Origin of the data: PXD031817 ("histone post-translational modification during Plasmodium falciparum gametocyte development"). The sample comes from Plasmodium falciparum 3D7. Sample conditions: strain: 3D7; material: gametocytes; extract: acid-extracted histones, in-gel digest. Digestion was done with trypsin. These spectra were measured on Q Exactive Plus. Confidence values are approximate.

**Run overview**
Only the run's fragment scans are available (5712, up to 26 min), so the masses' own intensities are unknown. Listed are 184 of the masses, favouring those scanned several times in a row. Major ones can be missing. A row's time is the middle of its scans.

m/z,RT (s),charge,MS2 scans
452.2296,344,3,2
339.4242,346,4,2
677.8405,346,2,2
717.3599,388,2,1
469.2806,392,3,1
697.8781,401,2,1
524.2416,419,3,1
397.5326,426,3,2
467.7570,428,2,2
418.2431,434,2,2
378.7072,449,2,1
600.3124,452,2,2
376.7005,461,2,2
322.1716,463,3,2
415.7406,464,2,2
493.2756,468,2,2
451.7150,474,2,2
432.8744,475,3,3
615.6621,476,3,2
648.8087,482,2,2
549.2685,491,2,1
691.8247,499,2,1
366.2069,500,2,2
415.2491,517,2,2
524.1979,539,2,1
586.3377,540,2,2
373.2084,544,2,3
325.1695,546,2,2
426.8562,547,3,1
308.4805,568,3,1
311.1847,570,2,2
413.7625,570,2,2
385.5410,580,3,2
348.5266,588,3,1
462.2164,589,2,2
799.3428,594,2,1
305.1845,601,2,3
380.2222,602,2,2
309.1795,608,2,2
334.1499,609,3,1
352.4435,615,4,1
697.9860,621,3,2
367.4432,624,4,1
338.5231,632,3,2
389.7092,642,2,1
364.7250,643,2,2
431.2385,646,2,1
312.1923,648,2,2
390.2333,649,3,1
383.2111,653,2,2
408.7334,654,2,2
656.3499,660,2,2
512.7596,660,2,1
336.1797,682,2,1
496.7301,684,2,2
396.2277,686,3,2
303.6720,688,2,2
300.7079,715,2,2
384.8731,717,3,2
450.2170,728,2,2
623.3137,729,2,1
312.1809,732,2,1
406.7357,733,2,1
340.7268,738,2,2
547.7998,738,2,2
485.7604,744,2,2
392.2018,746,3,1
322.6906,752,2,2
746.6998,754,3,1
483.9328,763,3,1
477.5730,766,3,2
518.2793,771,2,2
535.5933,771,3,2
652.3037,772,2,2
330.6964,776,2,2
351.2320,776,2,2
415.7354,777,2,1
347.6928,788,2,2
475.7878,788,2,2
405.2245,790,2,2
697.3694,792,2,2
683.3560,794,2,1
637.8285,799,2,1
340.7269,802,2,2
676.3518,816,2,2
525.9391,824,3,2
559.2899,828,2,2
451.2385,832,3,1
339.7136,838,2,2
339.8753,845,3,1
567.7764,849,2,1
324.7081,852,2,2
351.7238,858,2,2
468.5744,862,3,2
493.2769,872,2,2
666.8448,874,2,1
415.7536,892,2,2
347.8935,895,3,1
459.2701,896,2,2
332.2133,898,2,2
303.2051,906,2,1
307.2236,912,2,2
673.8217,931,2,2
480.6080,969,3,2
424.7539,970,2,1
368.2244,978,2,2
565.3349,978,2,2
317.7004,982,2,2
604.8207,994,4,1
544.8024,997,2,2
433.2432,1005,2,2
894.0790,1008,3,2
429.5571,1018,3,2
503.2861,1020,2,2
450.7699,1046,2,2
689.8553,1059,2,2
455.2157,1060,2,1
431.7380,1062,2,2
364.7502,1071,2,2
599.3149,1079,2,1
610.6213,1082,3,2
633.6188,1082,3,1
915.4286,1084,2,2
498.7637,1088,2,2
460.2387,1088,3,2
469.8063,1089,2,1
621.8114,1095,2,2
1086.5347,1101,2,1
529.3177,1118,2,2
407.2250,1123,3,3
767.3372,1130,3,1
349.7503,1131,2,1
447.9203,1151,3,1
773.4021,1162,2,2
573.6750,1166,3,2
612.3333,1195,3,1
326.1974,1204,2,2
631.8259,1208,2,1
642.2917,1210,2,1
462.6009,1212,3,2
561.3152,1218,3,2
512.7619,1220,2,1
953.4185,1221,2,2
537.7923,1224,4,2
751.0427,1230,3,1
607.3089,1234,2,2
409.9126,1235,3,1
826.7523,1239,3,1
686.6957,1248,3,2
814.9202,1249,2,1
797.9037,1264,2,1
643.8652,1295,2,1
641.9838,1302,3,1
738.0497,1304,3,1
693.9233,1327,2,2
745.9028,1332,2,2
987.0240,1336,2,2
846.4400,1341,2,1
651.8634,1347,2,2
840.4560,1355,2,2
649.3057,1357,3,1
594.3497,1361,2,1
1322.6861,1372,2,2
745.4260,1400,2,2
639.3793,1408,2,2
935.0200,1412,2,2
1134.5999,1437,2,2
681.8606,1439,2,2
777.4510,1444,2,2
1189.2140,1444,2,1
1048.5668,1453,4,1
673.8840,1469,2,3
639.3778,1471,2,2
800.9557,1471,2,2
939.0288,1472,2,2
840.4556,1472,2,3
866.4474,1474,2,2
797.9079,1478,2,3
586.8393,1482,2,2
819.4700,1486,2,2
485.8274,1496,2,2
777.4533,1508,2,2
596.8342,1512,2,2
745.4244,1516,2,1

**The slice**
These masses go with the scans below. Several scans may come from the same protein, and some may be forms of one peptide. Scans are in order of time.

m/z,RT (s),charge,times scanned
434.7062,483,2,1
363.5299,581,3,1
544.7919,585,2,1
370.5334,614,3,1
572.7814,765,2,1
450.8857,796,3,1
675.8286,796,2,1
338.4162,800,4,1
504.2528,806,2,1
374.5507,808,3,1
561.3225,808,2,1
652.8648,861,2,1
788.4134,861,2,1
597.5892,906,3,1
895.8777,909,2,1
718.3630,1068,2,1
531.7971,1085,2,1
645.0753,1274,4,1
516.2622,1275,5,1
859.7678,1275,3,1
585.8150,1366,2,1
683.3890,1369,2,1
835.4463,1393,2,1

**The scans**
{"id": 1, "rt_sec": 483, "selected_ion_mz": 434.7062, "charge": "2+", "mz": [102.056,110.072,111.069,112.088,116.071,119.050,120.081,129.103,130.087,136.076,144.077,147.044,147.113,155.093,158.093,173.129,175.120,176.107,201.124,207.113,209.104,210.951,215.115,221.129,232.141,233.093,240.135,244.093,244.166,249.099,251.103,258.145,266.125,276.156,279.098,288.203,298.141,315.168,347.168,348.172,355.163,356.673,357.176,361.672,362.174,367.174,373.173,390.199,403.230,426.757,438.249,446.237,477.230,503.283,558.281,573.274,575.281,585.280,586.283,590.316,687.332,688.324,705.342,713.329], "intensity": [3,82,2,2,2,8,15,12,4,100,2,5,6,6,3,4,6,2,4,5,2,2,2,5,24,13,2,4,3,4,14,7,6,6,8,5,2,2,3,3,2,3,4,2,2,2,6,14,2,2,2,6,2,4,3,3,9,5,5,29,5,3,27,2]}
Peak assignments: 102.056 is imm E | 129.103 is y1-H2O | 130.087 is y1-NH3 | 136.076 is imm Y | 147.113 is y1 | 173.129 is internal SI-CO | 201.124 is internal SI | 244.093 is internal NE | 251.103 is a2 | 258.145 is y2-H2O | 276.156 is y2 | 279.098 is b2 | 315.168 is internal SIN | 357.176 is internal INE | 373.173 is y3-NH3 | 390.199 is y3 | 503.283 is y4 | 590.316 is y5 | 687.332 is y6-H2O | 705.342 is y6
Proposed sequence: YDSINEK [99%]

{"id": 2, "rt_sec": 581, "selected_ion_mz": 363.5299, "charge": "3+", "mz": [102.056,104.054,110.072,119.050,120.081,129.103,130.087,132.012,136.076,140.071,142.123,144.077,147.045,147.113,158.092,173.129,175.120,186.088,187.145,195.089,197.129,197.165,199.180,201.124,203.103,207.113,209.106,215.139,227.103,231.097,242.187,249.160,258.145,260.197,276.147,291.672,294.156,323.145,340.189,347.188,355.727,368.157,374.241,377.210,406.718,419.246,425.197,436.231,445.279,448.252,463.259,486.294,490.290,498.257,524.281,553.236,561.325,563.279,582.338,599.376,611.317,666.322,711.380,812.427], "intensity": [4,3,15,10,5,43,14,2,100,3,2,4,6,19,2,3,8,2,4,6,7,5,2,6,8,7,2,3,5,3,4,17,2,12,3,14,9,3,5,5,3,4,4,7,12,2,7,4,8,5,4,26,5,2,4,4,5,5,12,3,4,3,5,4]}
Peak assignments: 102.056 is imm E | 110.072 is imm H | 129.103 is y1-H2O | 130.087 is y1-NH3 | 136.076 is imm Y | 147.113 is y1 | 158.092 is internal AN-CO | 186.088 is internal AN | 187.145 is internal IT-CO | 197.129 is internal IT-H2O | 203.103 is internal TE-CO | 215.139 is internal IT | 231.097 is internal TE | 242.187 is y2-H2O | 249.160 is a2 | 260.197 is y2 | 291.672 is y5(2+) | 323.145 is internal HAN | 347.188 is y6-H2O(2+) | 368.157 is internal TEH | 374.241 is y3 | 406.718 is y7(2+) | 436.231 is internal HANI | 445.279 is y4 | 463.259 is y8(2+) | 582.338 is y5 | 711.380 is y6 | 812.427 is y7
Proposed sequence: YITEHANIK [99%]

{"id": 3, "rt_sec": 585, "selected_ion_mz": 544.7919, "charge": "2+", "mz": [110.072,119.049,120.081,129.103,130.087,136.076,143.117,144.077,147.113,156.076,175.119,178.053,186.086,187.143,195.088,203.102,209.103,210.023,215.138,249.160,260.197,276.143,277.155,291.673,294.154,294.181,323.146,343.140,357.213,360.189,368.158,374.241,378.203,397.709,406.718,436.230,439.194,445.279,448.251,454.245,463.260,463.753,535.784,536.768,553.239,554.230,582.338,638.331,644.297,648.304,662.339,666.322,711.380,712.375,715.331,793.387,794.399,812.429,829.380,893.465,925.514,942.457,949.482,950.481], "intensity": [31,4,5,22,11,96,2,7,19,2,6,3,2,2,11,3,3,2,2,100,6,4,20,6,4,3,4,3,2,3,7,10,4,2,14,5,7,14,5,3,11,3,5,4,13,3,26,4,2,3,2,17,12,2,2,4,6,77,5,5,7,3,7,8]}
The same neutral mass as scan 2, in a different charge state and at about the same time. Shared peaks include that scan's y3, y4, y5, y5(2+), y6, y7, y7(2+) and y8(2+).
Peak assignments: 110.072 is imm H | 129.103 is y1-H2O | 130.087 is y1-NH3 | 136.076 is imm Y | 147.113 is y1 | 186.086 is internal AN | 187.143 is internal IT-CO | 209.103 is internal HA | 215.138 is internal IT | 249.160 is a2 | 260.197 is y2 | 277.155 is b2 | 291.673 is y5(2+) | 323.146 is internal HAN | 357.213 is y3-NH3 | 360.189 is b3-H2O | 368.158 is internal TEH | 374.241 is y3 | 378.203 is b3 | 397.709 is y7-H2O(2+) | 406.718 is y7(2+) | 436.230 is internal HANI | 439.194 is internal TEHA | 445.279 is y4 | 463.260 is y8(2+) | 535.784 is prec-H2O(2+) | 582.338 is y5 | 711.380 is y6 | 812.429 is y7 | 829.380 is b7 | 925.514 is y8
Proposed sequence: YITEHANIK [99%]

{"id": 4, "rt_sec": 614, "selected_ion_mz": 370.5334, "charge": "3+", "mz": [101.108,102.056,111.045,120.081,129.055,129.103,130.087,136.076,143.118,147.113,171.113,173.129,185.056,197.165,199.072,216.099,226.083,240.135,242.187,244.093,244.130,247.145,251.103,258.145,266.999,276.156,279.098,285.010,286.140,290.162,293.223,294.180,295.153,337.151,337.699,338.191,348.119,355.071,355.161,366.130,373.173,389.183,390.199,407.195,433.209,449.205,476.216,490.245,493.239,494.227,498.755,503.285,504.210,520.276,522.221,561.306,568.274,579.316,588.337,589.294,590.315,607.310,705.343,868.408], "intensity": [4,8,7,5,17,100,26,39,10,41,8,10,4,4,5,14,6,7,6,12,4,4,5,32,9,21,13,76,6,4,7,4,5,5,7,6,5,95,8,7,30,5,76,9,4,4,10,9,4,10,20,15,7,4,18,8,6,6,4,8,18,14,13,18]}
Against scan 1, the neutral mass is about 241.18 Da heavier. Shared peaks include that scan's y1, y2, y3, y4, y5 and y6. Moved by the same mass: scan 1's b2 to 520.276 (b4 here).
Peak assignments: 101.108 is imm K | 102.056 is imm E | 129.103 is y1-H2O | 130.087 is y1-NH3 | 136.076 is imm Y | 147.113 is y1 | 216.099 is internal NE-CO | 226.083 is internal NE-H2O | 242.187 is b2 | 244.093 is internal NE | 251.103 is internal YD-CO | 258.145 is y2-H2O | 276.156 is y2 | 279.098 is internal YD | 295.153 is b5-H2O(2+) | 348.119 is internal YDS-H2O | 366.130 is internal YDS | 373.173 is y3-NH3 | 390.199 is y3 | 407.195 is internal KYD | 490.245 is y8-NH3(2+) | 494.227 is internal KYDS | 498.755 is y8(2+) | 503.285 is y4 | 520.276 is b4 | 579.316 is a5 | 589.294 is b5-H2O | 590.315 is y5 | 607.310 is b5 | 705.343 is y6 | 868.408 is y7
Proposed sequence: IKYDSINEK [99%]

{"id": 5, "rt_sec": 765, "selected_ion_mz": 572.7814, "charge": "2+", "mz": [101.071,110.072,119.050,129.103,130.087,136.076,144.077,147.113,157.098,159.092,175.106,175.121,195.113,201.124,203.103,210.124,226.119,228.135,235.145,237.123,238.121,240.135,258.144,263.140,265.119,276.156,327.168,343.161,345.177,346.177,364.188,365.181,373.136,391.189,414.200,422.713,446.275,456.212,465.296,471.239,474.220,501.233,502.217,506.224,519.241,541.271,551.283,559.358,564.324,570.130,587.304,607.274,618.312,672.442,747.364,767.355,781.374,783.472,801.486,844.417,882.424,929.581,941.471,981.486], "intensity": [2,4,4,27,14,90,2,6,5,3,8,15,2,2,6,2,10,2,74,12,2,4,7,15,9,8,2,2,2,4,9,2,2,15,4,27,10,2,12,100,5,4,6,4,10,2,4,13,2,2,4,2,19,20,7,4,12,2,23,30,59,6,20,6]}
Peak assignments: 101.071 is imm Q | 129.103 is y1-H2O | 130.087 is y1-NH3 | 136.076 is imm Y | 147.113 is y1 | 201.124 is internal VT | 228.135 is internal VQ | 235.145 is a2 | 237.123 is internal TY-CO | 258.144 is y2-H2O | 263.140 is b2 | 265.119 is internal TY | 276.156 is y2 | 343.161 is internal VQD | 346.177 is b3-H2O | 364.188 is b3 | 373.136 is internal QDE | 501.233 is y4-H2O | 502.217 is y4-NH3 | 506.224 is internal YVQD | 519.241 is y4 | 618.312 is y5 | 781.374 is y6 | 882.424 is y7 | 981.486 is y8
Proposed sequence: YVTYVQDEK [99%]

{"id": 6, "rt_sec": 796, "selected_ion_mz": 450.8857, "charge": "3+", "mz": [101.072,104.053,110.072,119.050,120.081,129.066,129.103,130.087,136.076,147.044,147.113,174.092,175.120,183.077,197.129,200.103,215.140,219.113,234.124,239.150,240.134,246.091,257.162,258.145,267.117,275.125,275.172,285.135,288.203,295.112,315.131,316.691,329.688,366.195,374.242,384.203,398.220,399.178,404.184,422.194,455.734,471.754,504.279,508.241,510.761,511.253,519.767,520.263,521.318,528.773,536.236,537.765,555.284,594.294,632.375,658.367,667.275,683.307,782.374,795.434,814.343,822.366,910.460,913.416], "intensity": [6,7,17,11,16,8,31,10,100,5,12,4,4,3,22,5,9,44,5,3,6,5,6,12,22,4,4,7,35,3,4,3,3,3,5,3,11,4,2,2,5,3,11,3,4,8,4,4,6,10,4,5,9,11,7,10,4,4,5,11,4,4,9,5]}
Peak assignments: 101.072 is imm Q | 104.053 is imm M | 110.072 is imm H | 120.081 is imm F | 129.103 is y1-H2O | 130.087 is y1-NH3 | 136.076 is imm Y | 147.113 is y1 | 246.091 is internal MN | 257.162 is y2-H2O | 258.145 is y2-NH3 | 267.117 is a2 | 275.125 is internal HH | 275.172 is y2 | 285.135 is internal FH | 295.112 is b2 | 329.688 is y5(2+) | 374.242 is y3 | 384.203 is internal HFV | 398.220 is y6(2+) | 399.178 is internal NFH | 422.194 is internal FHH | 471.754 is y7(2+) | 504.279 is y4-NH3 | 520.263 is y8-NH3(2+) | 528.773 is y8(2+) | 536.236 is internal NFHH | 594.294 is y9(2+) | 658.367 is y5 | 795.434 is y6
Proposed sequence: YMNFHHFVQK [99%]

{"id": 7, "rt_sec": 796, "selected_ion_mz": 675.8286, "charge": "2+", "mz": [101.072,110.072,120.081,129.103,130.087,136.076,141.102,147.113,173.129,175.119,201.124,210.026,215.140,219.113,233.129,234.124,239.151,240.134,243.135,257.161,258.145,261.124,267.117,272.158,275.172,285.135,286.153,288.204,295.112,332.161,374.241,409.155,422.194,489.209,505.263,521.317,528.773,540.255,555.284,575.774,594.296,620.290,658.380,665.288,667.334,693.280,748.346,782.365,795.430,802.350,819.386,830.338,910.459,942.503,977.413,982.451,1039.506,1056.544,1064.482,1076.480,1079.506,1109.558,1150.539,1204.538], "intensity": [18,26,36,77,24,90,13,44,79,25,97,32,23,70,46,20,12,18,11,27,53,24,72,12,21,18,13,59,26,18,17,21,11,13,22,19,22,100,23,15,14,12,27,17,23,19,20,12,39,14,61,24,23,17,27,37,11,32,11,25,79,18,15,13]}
The same neutral mass as scan 6, in a different charge state and at about the same time. Recurring here: scan 6's b2, y1, y2, y3, y6, y8(2+) and y9(2+).
Peak assignments: 101.072 is imm Q | 110.072 is imm H | 120.081 is imm F | 129.103 is y1-H2O | 130.087 is y1-NH3 | 136.076 is imm Y | 147.113 is y1 | 257.161 is y2-H2O | 258.145 is y2-NH3 | 267.117 is a2 | 275.172 is y2 | 295.112 is b2 | 374.241 is y3 | 409.155 is b3 | 422.194 is internal FHH | 489.209 is b7(2+) | 521.317 is y4 | 528.773 is y8(2+) | 594.296 is y9(2+) | 665.288 is a5 | 693.280 is b5 | 795.430 is y6 | 802.350 is a6 | 830.338 is b6 | 942.503 is y7 | 977.413 is b7 | 1039.506 is y8-NH3 | 1056.544 is y8 | 1076.480 is b8 | 1204.538 is b9
Proposed sequence: YMNFHHFVQK [99%]

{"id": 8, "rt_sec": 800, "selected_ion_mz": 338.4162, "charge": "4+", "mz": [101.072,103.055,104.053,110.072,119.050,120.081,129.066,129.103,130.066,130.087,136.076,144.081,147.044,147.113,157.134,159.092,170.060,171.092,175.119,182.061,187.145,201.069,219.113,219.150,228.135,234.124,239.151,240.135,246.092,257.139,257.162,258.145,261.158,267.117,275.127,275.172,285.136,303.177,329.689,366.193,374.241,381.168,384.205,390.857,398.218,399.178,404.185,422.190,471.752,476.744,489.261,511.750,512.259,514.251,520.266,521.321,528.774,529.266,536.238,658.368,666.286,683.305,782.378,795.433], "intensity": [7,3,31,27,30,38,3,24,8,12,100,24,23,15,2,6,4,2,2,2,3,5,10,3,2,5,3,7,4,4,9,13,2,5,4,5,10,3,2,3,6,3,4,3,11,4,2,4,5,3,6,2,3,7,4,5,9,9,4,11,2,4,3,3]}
Same neutral mass as scan 6, at another charge and at about the same time. Shared peaks include that scan's y2, y3, y5, y5(2+), y6, y6(2+), y7(2+) and y8(2+).
Peak assignments: 101.072 is imm Q | 104.053 is imm M | 110.072 is imm H | 120.081 is imm F | 129.103 is y1-H2O | 130.087 is y1-NH3 | 136.076 is imm Y | 147.113 is y1 | 228.135 is internal VQ | 246.092 is internal MN | 257.139 is internal FH-CO | 257.162 is y2-H2O | 258.145 is y2-NH3 | 261.158 is y4(2+) | 267.117 is a2 | 275.127 is internal HH | 275.172 is y2 | 285.136 is internal FH | 329.689 is y5(2+) | 374.241 is y3 | 384.205 is internal HFV | 398.218 is y6(2+) | 399.178 is internal NFH | 471.752 is y7(2+) | 528.774 is y8(2+) | 536.238 is internal NFHH | 658.368 is y5 | 795.433 is y6
Proposed sequence: YMNFHHFVQK [99%]

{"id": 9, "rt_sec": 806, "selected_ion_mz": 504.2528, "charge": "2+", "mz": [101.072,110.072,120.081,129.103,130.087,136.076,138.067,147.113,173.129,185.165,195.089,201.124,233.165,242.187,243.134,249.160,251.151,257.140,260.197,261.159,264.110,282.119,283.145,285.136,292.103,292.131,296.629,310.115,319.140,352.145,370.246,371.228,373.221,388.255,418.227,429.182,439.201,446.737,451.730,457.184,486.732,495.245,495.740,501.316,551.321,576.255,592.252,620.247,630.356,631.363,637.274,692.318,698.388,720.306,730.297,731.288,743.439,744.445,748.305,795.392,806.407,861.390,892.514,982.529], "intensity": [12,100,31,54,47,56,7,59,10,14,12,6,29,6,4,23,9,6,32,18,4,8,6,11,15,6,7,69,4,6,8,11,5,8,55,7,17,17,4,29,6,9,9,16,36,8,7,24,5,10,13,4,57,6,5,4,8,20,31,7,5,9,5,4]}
Peak assignments: 101.072 is imm Q | 110.072 is imm H | 120.081 is imm F | 129.103 is y1-H2O | 130.087 is y1-NH3 | 136.076 is imm Y | 147.113 is y1 | 195.089 is internal GH | 242.187 is y2-H2O | 257.140 is internal HF-CO | 260.197 is y2 | 282.119 is a3 | 285.136 is internal HF | 292.103 is b3-H2O | 292.131 is internal YQ | 310.115 is b3 | 370.246 is y3-H2O | 371.228 is y3-NH3 | 388.255 is y3 | 418.227 is y6(2+) | 439.201 is internal FYQ | 446.737 is y7(2+) | 457.184 is b4 | 495.245 is prec-H2O(2+) | 495.740 is prec-NH3(2+) | 551.321 is y4 | 576.255 is internal HFYQ | 592.252 is a5 | 620.247 is b5 | 698.388 is y5 | 720.306 is a6 | 730.297 is b6-H2O | 748.305 is b6 | 861.390 is b7
Proposed sequence: DGHFYQLK [99%]

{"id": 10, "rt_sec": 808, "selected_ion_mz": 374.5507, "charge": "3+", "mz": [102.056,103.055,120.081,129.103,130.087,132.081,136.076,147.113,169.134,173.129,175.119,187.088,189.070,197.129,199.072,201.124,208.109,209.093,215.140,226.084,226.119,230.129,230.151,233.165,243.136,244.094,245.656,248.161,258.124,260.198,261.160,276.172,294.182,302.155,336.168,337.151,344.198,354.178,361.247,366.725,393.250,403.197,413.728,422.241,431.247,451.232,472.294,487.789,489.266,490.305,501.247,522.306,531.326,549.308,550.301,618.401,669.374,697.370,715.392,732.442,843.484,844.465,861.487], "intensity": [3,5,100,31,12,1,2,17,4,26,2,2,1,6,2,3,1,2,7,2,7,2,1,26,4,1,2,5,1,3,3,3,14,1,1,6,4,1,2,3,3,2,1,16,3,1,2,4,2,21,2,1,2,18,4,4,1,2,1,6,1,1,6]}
Peak assignments: 102.056 is imm E | 120.081 is imm F | 129.103 is y1-H2O | 130.087 is y1-NH3 | 147.113 is y1 | 197.129 is y3(2+) | 215.140 is internal IE-CO | 226.084 is internal EN-H2O | 233.165 is a2 | 243.136 is internal IE | 244.094 is internal EN | 245.656 is y4(2+) | 261.160 is b2 | 276.172 is y2-H2O | 294.182 is y2 | 344.198 is internal PVF | 366.725 is y6(2+) | 393.250 is y3 | 422.241 is y7-H2O(2+) | 431.247 is y7(2+) | 472.294 is y4-H2O | 487.789 is y8(2+) | 490.305 is y4 | 618.401 is y5 | 732.442 is y6 | 844.465 is y7-NH3 | 861.487 is y7
Proposed sequence: FIENKPVFK [99%]

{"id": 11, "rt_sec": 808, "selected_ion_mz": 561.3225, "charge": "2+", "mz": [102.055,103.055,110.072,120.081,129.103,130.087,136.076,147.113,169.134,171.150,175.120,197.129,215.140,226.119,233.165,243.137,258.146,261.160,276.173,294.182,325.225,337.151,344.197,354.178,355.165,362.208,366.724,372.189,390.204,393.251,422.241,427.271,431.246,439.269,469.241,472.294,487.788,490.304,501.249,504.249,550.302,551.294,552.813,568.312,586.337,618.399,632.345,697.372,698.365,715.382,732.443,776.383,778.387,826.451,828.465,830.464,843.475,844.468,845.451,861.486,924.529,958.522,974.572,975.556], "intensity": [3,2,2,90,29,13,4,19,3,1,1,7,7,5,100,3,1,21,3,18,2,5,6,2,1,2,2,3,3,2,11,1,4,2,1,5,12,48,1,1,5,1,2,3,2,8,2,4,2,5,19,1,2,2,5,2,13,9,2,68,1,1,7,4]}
Same neutral mass as scan 10, at another charge and at about the same time. The peaks in common include that scan's y3, y4, y5, y6, y6(2+), y7, y7(2+) and y8(2+).
Peak assignments: 102.055 is imm E | 120.081 is imm F | 129.103 is y1-H2O | 130.087 is y1-NH3 | 147.113 is y1 | 169.134 is internal PV-CO | 197.129 is internal PV | 215.140 is internal IE-CO | 233.165 is a2 | 243.137 is internal IE | 261.160 is b2 | 276.173 is y2-H2O | 294.182 is y2 | 325.225 is internal KPV | 344.197 is internal PVF | 362.208 is a3 | 366.724 is y6(2+) | 372.189 is b3-H2O | 390.204 is b3 | 393.251 is y3 | 422.241 is y7-H2O(2+) | 431.246 is y7(2+) | 439.269 is internal NKPV | 469.241 is internal ENKP | 472.294 is y4-H2O | 487.788 is y8(2+) | 490.304 is y4 | 504.249 is b4 | 552.813 is prec-NH3(2+) | 618.399 is y5 | 632.345 is b5 | 732.443 is y6 | 828.465 is b7 | 843.475 is y7-H2O | 861.486 is y7 | 974.572 is y8
Proposed sequence: FIENKPVFK [99%]

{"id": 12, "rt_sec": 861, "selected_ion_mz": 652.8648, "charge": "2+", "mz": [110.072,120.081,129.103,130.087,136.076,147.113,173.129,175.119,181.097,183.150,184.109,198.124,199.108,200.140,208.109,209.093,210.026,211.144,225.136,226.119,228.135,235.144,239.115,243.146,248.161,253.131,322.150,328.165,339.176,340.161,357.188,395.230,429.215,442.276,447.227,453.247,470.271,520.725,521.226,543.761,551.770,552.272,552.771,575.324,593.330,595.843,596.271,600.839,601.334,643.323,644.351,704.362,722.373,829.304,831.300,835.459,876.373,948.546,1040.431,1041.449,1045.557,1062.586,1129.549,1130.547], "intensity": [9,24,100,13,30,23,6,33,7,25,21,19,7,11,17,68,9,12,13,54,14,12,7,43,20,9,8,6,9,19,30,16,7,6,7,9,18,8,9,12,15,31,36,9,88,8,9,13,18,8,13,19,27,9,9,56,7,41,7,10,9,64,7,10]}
Peak assignments: 120.081 is imm F | 129.103 is y1-H2O | 130.087 is y1-NH3 | 147.113 is y1 | 181.097 is internal PT-H2O | 199.108 is internal PT | 200.140 is internal NI-CO | 225.136 is b2-H2O | 226.119 is b2-NH3 | 228.135 is internal NI | 243.146 is b2 | 248.161 is y2 | 339.176 is b3-H2O | 340.161 is b3-NH3 | 357.188 is b3 | 395.230 is y3 | 442.276 is a4 | 447.227 is internal PTFT | 453.247 is b4-NH3 | 470.271 is b4 | 575.324 is y5-H2O | 593.330 is y5 | 595.843 is y10(2+) | 644.351 is prec-NH3(2+) | 704.362 is y6-H2O | 722.373 is y6 | 835.459 is y7 | 948.546 is y8 | 1045.557 is y9-NH3 | 1062.586 is y9
Proposed sequence: NKNIIEPTFTK [99%]

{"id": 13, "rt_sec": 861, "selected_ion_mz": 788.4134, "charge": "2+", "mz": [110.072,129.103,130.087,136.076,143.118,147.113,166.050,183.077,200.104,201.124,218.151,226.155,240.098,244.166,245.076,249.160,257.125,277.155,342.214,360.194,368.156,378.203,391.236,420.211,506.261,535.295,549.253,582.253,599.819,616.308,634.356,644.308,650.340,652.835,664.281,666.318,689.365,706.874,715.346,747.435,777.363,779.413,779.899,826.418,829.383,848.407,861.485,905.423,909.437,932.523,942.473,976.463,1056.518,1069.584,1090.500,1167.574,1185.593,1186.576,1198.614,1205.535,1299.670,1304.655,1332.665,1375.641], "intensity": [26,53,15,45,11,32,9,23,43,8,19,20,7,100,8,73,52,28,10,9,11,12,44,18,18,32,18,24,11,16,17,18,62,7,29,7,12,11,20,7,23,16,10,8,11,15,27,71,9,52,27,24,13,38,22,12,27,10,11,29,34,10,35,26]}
Relative to scan 3, this peptide measures about 487.24 Da heavier. Shared peaks include that scan's b2, b3, b7 and y1. Moved by the same mass, divided by the ion's charge: scan 3's y2 to 747.435 (y6 here), y3 to 861.485 (y7 here), y4 to 932.523 (y8 here), y5 to 1069.584 (y9 here), y5(2+) to 535.295 (y9(2+) here).
Peak assignments: 110.072 is imm H | 129.103 is y1-H2O | 130.087 is y1-NH3 | 136.076 is imm Y | 147.113 is y1 | 226.155 is y2-H2O | 244.166 is y2 | 249.160 is a2 | 277.155 is b2 | 360.194 is b3-H2O | 368.156 is internal TEH | 378.203 is b3 | 391.236 is y3 | 506.261 is y4 | 535.295 is y9(2+) | 599.819 is y10(2+) | 616.308 is a5 | 634.356 is y5 | 644.308 is b5 | 650.340 is y11(2+) | 706.874 is y12(2+) | 715.346 is b6 | 747.435 is y6 | 779.413 is prec-H2O(2+) | 779.899 is prec-NH3(2+) | 829.383 is b7 | 861.485 is y7 | 932.523 is y8 | 942.473 is b8 | 1069.584 is y9 | 1167.574 is b10-H2O | 1185.593 is b10 | 1198.614 is y10 | 1299.670 is y11 | 1332.665 is b11
Proposed sequence: YITEHANIKDFPK [99%]

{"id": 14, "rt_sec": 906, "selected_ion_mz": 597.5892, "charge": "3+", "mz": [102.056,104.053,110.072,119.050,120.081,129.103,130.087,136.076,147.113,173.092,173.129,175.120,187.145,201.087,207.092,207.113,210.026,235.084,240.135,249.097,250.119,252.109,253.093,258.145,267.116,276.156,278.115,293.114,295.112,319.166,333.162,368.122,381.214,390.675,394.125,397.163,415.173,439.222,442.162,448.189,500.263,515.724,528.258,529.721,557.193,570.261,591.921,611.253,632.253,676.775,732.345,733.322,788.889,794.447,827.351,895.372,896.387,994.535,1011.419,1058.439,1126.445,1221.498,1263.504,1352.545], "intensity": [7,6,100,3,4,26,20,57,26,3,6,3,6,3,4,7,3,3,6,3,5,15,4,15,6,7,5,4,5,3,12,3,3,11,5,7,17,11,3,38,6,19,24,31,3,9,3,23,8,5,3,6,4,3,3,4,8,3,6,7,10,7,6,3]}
Peak assignments: 102.056 is imm E | 104.053 is imm M | 110.072 is imm H | 129.103 is y1-H2O | 130.087 is y1-NH3 | 136.076 is imm Y | 147.113 is y1 | 235.084 is b2-NH3 | 250.119 is internal NY-CO | 252.109 is b2 | 253.093 is internal HD | 258.145 is y2-H2O | 267.116 is internal YM-CO | 276.156 is y2 | 278.115 is internal NY | 293.114 is internal YE | 295.112 is internal YM | 333.162 is b5(2+) | 368.122 is internal HDD | 390.675 is b6(2+) | 394.125 is internal DDY | 397.163 is b3-H2O | 415.173 is b3 | 439.222 is y3 | 442.162 is internal DYY | 448.189 is b7(2+) | 500.263 is a4 | 528.258 is b4 | 529.721 is b8(2+) | 557.193 is internal DDYY | 570.261 is y4 | 611.253 is b9(2+) | 632.253 is y9(2+) | 676.775 is b10(2+) | 733.322 is y5 | 827.351 is y12(2+) | 895.372 is b7 | 896.387 is y6 | 1011.419 is y7 | 1058.439 is b8 | 1126.445 is y8 | 1221.498 is b9 | 1263.504 is y9 | 1352.545 is b10
Proposed sequence: HNYIHDDYYMYEK [99%]

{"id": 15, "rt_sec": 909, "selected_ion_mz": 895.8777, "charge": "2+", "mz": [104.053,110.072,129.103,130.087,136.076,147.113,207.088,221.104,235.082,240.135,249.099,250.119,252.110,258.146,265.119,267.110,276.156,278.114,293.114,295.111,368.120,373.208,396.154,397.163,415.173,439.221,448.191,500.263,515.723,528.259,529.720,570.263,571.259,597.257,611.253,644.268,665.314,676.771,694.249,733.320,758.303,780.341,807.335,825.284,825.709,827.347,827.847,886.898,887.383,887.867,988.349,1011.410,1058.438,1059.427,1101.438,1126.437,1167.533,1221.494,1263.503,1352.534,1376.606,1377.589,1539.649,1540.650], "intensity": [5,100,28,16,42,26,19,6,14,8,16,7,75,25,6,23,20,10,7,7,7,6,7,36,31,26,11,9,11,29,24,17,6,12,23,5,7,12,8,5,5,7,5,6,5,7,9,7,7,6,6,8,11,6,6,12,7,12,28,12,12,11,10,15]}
Same neutral mass as scan 14, at another charge and at about the same time. Shared peaks include scan 14's y2, y3, y4, y5, y7, y8, y9 and y12(2+).
Peak assignments: 104.053 is imm M | 110.072 is imm H | 129.103 is y1-H2O | 130.087 is y1-NH3 | 136.076 is imm Y | 147.113 is y1 | 235.082 is b2-NH3 | 250.119 is internal NY-CO | 252.110 is b2 | 258.146 is y2-H2O | 265.119 is internal YE-CO | 276.156 is y2 | 278.114 is internal NY | 293.114 is internal YE | 295.111 is internal YM | 368.120 is internal HDD | 397.163 is b3-H2O | 415.173 is b3 | 439.221 is y3 | 448.191 is b7(2+) | 500.263 is a4 | 528.259 is b4 | 529.720 is b8(2+) | 570.263 is y4 | 611.253 is b9(2+) | 665.314 is b5 | 676.771 is b10(2+) | 733.320 is y5 | 758.303 is b11(2+) | 780.341 is b6 | 827.347 is y12(2+) | 827.847 is y12(2+)+i | 1011.410 is y7 | 1058.438 is b8 | 1126.437 is y8 | 1221.494 is b9 | 1263.503 is y9 | 1352.534 is b10 | 1376.606 is y10 | 1539.649 is y11 | 1540.650 is y11+i
Proposed sequence: HNYIHDDYYMYEK [99%]

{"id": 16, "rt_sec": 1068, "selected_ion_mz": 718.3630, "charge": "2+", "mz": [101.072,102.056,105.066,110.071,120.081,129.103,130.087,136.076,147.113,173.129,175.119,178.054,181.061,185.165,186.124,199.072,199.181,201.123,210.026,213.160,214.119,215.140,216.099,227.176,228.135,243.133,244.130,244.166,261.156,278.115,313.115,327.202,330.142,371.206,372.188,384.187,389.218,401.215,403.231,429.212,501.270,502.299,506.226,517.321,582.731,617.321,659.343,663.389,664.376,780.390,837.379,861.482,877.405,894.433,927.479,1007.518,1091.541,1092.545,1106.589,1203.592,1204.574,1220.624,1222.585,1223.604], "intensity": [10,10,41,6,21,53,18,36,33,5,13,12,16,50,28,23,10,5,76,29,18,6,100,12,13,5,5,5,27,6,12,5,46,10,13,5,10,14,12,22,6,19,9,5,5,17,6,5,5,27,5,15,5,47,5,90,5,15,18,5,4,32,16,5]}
Peak assignments: 101.072 is imm Q | 129.103 is y1-H2O | 130.087 is y1-NH3 | 136.076 is imm Y | 147.113 is y1 | 185.165 is internal VL-CO | 186.124 is internal NV-CO | 199.072 is b2-NH3 | 213.160 is internal VL | 214.119 is internal NV | 216.099 is b2 | 228.135 is internal LN | 244.130 is y2-NH3 | 261.156 is y2 | 278.115 is internal NY | 313.115 is b3-NH3 | 327.202 is internal NVL | 330.142 is b3 | 371.206 is y3-H2O | 372.188 is y3-NH3 | 389.218 is y3 | 401.215 is a4 | 429.212 is b4 | 502.299 is y4 | 506.226 is internal LNYD | 617.321 is y5 | 780.390 is y6 | 877.405 is y7-NH3 | 894.433 is y7 | 1007.518 is y8 | 1106.589 is y9 | 1220.624 is y10
Proposed sequence: SQNVLNYDLQNK [99%]

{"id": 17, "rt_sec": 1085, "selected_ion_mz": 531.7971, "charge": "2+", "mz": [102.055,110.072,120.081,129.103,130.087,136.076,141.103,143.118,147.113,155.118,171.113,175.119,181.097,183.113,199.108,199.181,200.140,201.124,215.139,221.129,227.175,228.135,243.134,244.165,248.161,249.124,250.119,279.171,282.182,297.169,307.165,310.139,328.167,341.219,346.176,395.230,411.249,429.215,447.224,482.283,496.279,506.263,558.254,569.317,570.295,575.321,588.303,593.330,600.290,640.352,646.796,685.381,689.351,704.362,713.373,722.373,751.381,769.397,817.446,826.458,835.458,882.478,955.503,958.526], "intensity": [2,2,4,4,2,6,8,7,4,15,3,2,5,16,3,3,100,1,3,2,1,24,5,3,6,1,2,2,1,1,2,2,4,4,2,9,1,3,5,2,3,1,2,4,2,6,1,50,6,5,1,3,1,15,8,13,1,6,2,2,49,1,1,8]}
Against scan 12, the neutral mass is about 242.14 Da lighter. Recurring here: that scan's y1, y2, y3, y5, y6 and y7. Shifted by that mass: scan 12's b4 to 228.135 (b2 here).
Peak assignments: 102.055 is imm E | 120.081 is imm F | 129.103 is y1-H2O | 130.087 is y1-NH3 | 147.113 is y1 | 171.113 is internal PT-CO | 181.097 is internal PT-H2O | 199.108 is internal PT | 199.181 is internal II-CO | 200.140 is a2 | 215.139 is internal IE-CO | 221.129 is internal TF-CO | 227.175 is internal II | 228.135 is b2 | 243.134 is internal IE | 248.161 is y2 | 249.124 is internal TF | 297.169 is y5(2+) | 328.167 is internal PTF-H2O | 341.219 is b3 | 346.176 is internal PTF | 395.230 is y3 | 447.224 is internal PTFT | 496.279 is y4 | 575.321 is y5-H2O | 593.330 is y5 | 704.362 is y6-H2O | 722.373 is y6 | 817.446 is y7-H2O | 835.458 is y7
Proposed sequence: NIIEPTFTK [99%]
Looks chimeric with: RWEQLLEASAVHR (3+), giving 175.119 is y1 | 411.249 is y3 | 482.283 is y4 | 569.317 is y5 | 600.290 is b4 | 640.352 is y6 | 713.373 is b5 | 769.397 is y7 | 826.458 is b6 | 882.478 is y8 | 955.503 is b7

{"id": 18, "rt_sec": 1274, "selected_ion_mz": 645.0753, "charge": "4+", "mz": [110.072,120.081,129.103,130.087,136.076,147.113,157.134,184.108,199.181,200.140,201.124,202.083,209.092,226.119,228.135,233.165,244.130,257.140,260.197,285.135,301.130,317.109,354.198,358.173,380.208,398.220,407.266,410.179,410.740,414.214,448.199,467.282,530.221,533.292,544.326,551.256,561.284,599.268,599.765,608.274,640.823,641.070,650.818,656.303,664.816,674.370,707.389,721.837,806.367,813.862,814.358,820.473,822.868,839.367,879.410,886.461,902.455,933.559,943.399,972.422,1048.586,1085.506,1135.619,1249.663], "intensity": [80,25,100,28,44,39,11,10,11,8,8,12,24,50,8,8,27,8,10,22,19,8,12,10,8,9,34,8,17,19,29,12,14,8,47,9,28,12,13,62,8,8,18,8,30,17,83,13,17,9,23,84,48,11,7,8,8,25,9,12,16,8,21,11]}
Peak assignments: 110.072 is imm H | 120.081 is imm F | 129.103 is y1-H2O | 130.087 is y1-NH3 | 136.076 is imm Y | 147.113 is y1 | 200.140 is internal NI-CO | 202.083 is internal NS | 226.119 is b2-H2O | 228.135 is internal NI | 244.130 is b2 | 257.140 is internal HF-CO | 260.197 is y2 | 285.135 is internal HF | 301.130 is internal YH | 317.109 is internal NSD | 354.198 is y5(2+) | 358.173 is b3 | 398.220 is internal HFI | 407.266 is y3 | 410.179 is internal HGTN | 410.740 is y6(2+) | 414.214 is internal YIH | 448.199 is internal YHF | 467.282 is y7(2+) | 530.221 is b5 | 544.326 is y4 | 551.256 is b10(2+) | 561.284 is internal LYHF | 599.268 is b11-H2O(2+) | 599.765 is b11-NH3(2+) | 608.274 is b11(2+) | 640.823 is prec-NH3(4+) | 641.070 is prec-NH3(4+)+i | 656.303 is b12-NH3(2+) | 664.816 is b12(2+) | 707.389 is y5 | 721.837 is b13(2+) | 806.367 is b7 | 813.862 is b15-H2O(2+) | 814.358 is b15-NH3(2+) | 820.473 is y6 | 822.868 is b15(2+) | 879.410 is b16(2+) | 886.461 is y15(2+) | 933.559 is y7 | 1048.586 is y8 | 1135.619 is y9 | 1249.663 is y10
Proposed sequence: DKNGDYIHGTNINSDILYHFIK [99%]

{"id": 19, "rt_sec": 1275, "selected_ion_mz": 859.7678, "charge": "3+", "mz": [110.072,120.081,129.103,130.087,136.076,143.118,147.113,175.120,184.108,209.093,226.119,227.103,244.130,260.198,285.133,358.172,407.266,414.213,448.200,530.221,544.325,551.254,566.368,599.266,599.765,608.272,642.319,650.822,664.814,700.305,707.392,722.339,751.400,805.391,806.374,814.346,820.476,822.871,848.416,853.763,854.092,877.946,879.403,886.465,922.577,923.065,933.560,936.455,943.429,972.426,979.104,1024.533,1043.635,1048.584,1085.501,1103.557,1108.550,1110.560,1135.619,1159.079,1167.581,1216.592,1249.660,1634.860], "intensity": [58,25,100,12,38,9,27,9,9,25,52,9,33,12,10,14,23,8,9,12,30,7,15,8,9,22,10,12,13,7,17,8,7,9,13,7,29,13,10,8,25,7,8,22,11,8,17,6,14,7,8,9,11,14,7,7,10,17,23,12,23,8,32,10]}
Same neutral mass as scan 18, in a different charge state and at about the same time. The peaks in common include scan 18's y4, y5, y6, y7, y8, y9, y10 and y15(2+).
Peak assignments: 110.072 is imm H | 120.081 is imm F | 129.103 is y1-H2O | 130.087 is y1-NH3 | 136.076 is imm Y | 147.113 is y1 | 226.119 is b2-H2O | 227.103 is b2-NH3 | 244.130 is b2 | 260.198 is y2 | 285.133 is internal HF | 358.172 is b3 | 407.266 is y3 | 414.213 is internal YIH | 448.200 is internal YHF | 530.221 is b5 | 544.325 is y4 | 551.254 is b10(2+) | 599.266 is b11-H2O(2+) | 599.765 is b11-NH3(2+) | 608.272 is b11(2+) | 664.814 is b12(2+) | 707.392 is y5 | 806.374 is b7 | 814.346 is b15-NH3(2+) | 820.476 is y6 | 822.871 is b15(2+) | 853.763 is prec-H2O(3+) | 854.092 is prec-NH3(3+) | 877.946 is y15-NH3(2+) | 879.403 is b16(2+) | 886.465 is y15(2+) | 933.560 is y7 | 943.429 is b8 | 1024.533 is y17(2+) | 1048.584 is y8 | 1110.560 is y19(2+) | 1135.619 is y9 | 1159.079 is y20-NH3(2+) | 1167.581 is y20(2+) | 1249.660 is y10 | 1634.860 is y14
Proposed sequence: DKNGDYIHGTNINSDILYHFIK [99%]

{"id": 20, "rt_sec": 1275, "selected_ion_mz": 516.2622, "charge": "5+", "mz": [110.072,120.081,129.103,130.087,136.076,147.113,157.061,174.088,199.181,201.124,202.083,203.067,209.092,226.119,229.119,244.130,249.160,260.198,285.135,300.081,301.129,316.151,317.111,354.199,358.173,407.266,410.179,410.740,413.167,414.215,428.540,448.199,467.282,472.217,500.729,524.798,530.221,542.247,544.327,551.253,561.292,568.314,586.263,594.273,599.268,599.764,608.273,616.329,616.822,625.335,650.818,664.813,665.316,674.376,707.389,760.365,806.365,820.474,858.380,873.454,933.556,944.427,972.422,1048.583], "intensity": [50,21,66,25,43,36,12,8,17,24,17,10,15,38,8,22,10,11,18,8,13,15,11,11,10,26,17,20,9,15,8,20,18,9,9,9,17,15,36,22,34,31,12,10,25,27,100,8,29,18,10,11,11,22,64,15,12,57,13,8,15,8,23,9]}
Same neutral mass as scan 18, at another charge and at about the same time. Shared peaks include scan 18's y4, y5, y5(2+), y6, y6(2+), y7, y7(2+) and y8.
Peak assignments: 110.072 is imm H | 120.081 is imm F | 129.103 is y1-H2O | 130.087 is y1-NH3 | 136.076 is imm Y | 147.113 is y1 | 174.088 is internal NS-CO | 201.124 is internal DI-CO | 202.083 is internal NS | 203.067 is internal SD | 226.119 is b2-H2O | 229.119 is internal DI | 244.130 is b2 | 260.198 is y2 | 285.135 is internal HF | 301.129 is internal YH | 316.151 is internal SDI | 317.111 is internal NSD | 354.199 is y5(2+) | 358.173 is b3 | 407.266 is y3 | 410.179 is internal HGTN | 410.740 is y6(2+) | 414.215 is internal YIH | 448.199 is internal YHF | 467.282 is y7(2+) | 472.217 is b8(2+) | 500.729 is b9(2+) | 524.798 is y8(2+) | 530.221 is b5 | 542.247 is b10-H2O(2+) | 544.327 is y4 | 551.253 is b10(2+) | 568.314 is y9(2+) | 599.268 is b11-H2O(2+) | 599.764 is b11-NH3(2+) | 608.273 is b11(2+) | 616.329 is y10-H2O(2+) | 616.822 is y10-NH3(2+) | 625.335 is y10(2+) | 664.813 is b12(2+) | 665.316 is b12(2+)+i | 707.389 is y5 | 806.365 is b7 | 820.474 is y6 | 933.556 is y7 | 1048.583 is y8
Proposed sequence: DKNGDYIHGTNINSDILYHFIK [99%]

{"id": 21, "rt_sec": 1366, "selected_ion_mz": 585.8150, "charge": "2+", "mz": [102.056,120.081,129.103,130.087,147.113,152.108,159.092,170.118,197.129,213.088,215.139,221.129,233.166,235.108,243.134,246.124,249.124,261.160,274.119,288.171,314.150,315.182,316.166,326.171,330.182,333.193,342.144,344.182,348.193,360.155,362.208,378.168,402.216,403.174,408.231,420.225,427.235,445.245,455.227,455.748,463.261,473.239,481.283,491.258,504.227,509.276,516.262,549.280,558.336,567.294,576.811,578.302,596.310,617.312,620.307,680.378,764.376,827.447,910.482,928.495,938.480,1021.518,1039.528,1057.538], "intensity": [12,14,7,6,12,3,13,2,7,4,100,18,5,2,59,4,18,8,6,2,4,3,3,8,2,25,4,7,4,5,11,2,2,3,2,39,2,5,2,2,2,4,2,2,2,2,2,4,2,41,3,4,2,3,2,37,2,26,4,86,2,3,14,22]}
Peak assignments: 102.056 is imm E | 120.081 is imm F | 129.103 is y1-H2O | 130.087 is y1-NH3 | 147.113 is y1 | 159.092 is imm W | 215.139 is a2 | 221.129 is internal TF-CO | 233.166 is internal FL-CO | 235.108 is internal FS | 243.134 is b2 | 246.124 is internal SW-CO | 249.124 is internal TF | 261.160 is internal FL | 274.119 is internal SW | 315.182 is y2-H2O | 316.166 is y2-NH3 | 326.171 is b3-H2O | 330.182 is internal LFS-H2O | 333.193 is y2 | 344.182 is b3 | 348.193 is internal LFS | 360.155 is internal ETF-H2O | 362.208 is internal TFL | 378.168 is internal ETF | 402.216 is y3-H2O | 408.231 is internal FLF | 420.225 is y3 | 455.748 is y7-H2O(2+) | 473.239 is b4-H2O | 509.276 is internal TFLF | 549.280 is y4-H2O | 567.294 is y4 | 576.811 is prec-H2O(2+) | 680.378 is y5 | 827.447 is y6 | 910.482 is y7-H2O | 928.495 is y7 | 1039.528 is y8-H2O | 1057.538 is y8
Proposed sequence: LETFLFSWK [99%]

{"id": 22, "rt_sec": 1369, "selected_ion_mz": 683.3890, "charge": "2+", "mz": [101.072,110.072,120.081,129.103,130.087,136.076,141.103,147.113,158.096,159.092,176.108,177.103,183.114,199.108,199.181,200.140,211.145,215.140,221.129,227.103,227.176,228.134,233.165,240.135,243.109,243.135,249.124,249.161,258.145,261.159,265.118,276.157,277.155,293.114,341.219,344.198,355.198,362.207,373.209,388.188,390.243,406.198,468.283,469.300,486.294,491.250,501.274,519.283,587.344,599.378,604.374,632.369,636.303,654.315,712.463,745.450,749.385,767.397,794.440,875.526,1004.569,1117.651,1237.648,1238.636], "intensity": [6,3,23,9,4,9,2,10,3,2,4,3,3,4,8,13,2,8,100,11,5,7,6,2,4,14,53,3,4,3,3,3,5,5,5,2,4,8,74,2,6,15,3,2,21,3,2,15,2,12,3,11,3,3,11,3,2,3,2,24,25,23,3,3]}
Peak assignments: 120.081 is imm F | 129.103 is y1-H2O | 130.087 is y1-NH3 | 136.076 is imm Y | 147.113 is y1 | 199.108 is internal PE-CO | 199.181 is internal IL-CO | 211.145 is internal LP | 215.140 is internal IE-CO | 221.129 is a2 | 227.103 is internal PE | 227.176 is internal IL | 233.165 is internal FI-CO | 243.135 is internal IE | 249.124 is b2 | 249.161 is internal YI-CO | 258.145 is y2-H2O | 261.159 is internal FI | 265.118 is internal EY-CO | 276.157 is y2 | 277.155 is internal YI | 293.114 is internal EY | 344.198 is b3-H2O | 355.198 is y3-H2O | 362.207 is b3 | 373.209 is y3 | 388.188 is internal IEY-H2O | 406.198 is internal IEY | 468.283 is y4-H2O | 486.294 is y4 | 491.250 is b4 | 519.283 is internal IEYI | 599.378 is y5 | 636.303 is b5-H2O | 654.315 is b5 | 712.463 is y6 | 749.385 is b6-H2O | 767.397 is b6 | 875.526 is y7 | 1004.569 is y8 | 1117.651 is y9
Proposed sequence: TFIEYILLPEK [99%]

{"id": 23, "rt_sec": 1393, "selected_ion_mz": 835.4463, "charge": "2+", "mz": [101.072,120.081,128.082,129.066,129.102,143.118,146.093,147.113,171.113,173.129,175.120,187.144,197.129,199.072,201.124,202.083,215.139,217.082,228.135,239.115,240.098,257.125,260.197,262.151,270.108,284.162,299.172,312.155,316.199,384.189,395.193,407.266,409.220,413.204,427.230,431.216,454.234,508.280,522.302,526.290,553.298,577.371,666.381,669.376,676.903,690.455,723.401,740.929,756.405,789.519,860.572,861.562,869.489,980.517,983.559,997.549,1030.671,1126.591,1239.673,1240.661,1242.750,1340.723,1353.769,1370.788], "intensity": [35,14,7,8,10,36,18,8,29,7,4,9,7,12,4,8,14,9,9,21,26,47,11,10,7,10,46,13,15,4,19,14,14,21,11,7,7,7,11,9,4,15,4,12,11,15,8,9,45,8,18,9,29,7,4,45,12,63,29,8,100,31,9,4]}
Peak assignments: 101.072 is imm Q | 120.081 is imm F | 175.120 is y1 | 199.072 is b2-H2O | 217.082 is b2 | 262.151 is y2 | 312.155 is b3-H2O | 409.220 is y3 | 413.204 is b4-H2O | 431.216 is b4 | 522.302 is y4 | 526.290 is b5-H2O | 669.376 is y5 | 756.405 is y6 | 869.489 is y7 | 980.517 is y8-NH3 | 997.549 is y8 | 1126.591 is y9 | 1239.673 is y10 | 1340.723 is y11
Proposed sequence: ESITLEQLSFLFSR [99%]

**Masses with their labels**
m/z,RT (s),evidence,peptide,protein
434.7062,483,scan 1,YDSINEK,Osmiophilic body protein G377 (Q8I4T3)
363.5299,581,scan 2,YITEHANIK,Osmiophilic body protein G377 (Q8I4T3)
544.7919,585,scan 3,YITEHANIK,Osmiophilic body protein G377 (Q8I4T3)
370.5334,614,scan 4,IKYDSINEK,Osmiophilic body protein G377 (Q8I4T3)
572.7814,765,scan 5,YVTYVQDEK,Osmiophilic body protein G377 (Q8I4T3)
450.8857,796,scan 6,YMNFHHFVQK,Osmiophilic body protein G377 (Q8I4T3)
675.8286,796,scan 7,YMNFHHFVQK,Osmiophilic body protein G377 (Q8I4T3)
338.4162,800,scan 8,YMNFHHFVQK,Osmiophilic body protein G377 (Q8I4T3)
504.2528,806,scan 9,DGHFYQLK,Osmiophilic body protein G377 (Q8I4T3)
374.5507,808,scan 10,FIENKPVFK,Osmiophilic body protein G377 (Q8I4T3)
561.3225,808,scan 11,FIENKPVFK,Osmiophilic body protein G377 (Q8I4T3)
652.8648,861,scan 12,NKNIIEPTFTK,Osmiophilic body protein G377 (Q8I4T3)
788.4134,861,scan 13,YITEHANIKDFPK,Osmiophilic body protein G377 (Q8I4T3)
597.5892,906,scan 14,HNYIHDDYYMYEK,Osmiophilic body protein G377 (Q8I4T3)
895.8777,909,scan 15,HNYIHDDYYMYEK,Osmiophilic body protein G377 (Q8I4T3)
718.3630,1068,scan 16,SQNVLNYDLQNK,Osmiophilic body protein G377 (Q8I4T3)
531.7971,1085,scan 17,NIIEPTFTK,Osmiophilic body protein G377 (Q8I4T3)
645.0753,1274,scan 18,DKNGDYIHGTNINSDILYHFIK,Osmiophilic body protein G377 (Q8I4T3)
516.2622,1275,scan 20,DKNGDYIHGTNINSDILYHFIK,Osmiophilic body protein G377 (Q8I4T3)
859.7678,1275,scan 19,DKNGDYIHGTNINSDILYHFIK,Osmiophilic body protein G377 (Q8I4T3)
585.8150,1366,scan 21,LETFLFSWK,Osmiophilic body protein G377 (Q8I4T3)
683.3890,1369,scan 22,TFIEYILLPEK,Osmiophilic body protein G377 (Q8I4T3)
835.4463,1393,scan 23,ESITLEQLSFLFSR,Osmiophilic body protein G377 (Q8I4T3)

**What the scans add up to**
- Scans 1, 2, 3, 4, 5, 6, 7, 8, 9, 10, 11, 12, 13, 14, 15, 16, 17, 18, 19, 20, 21, 22 and 23: 16 peptides of Osmiophilic body protein G377 (PF3D7_1250100, Q8I4T3). These scans cover residues 2569-2576, 2582-2590, 2596-2615, 2625-2633, 2661-2687, 2694-2702, 2735-2745, 2752-2773, 2824-2836 and 2868-2889 of its 3119 residues.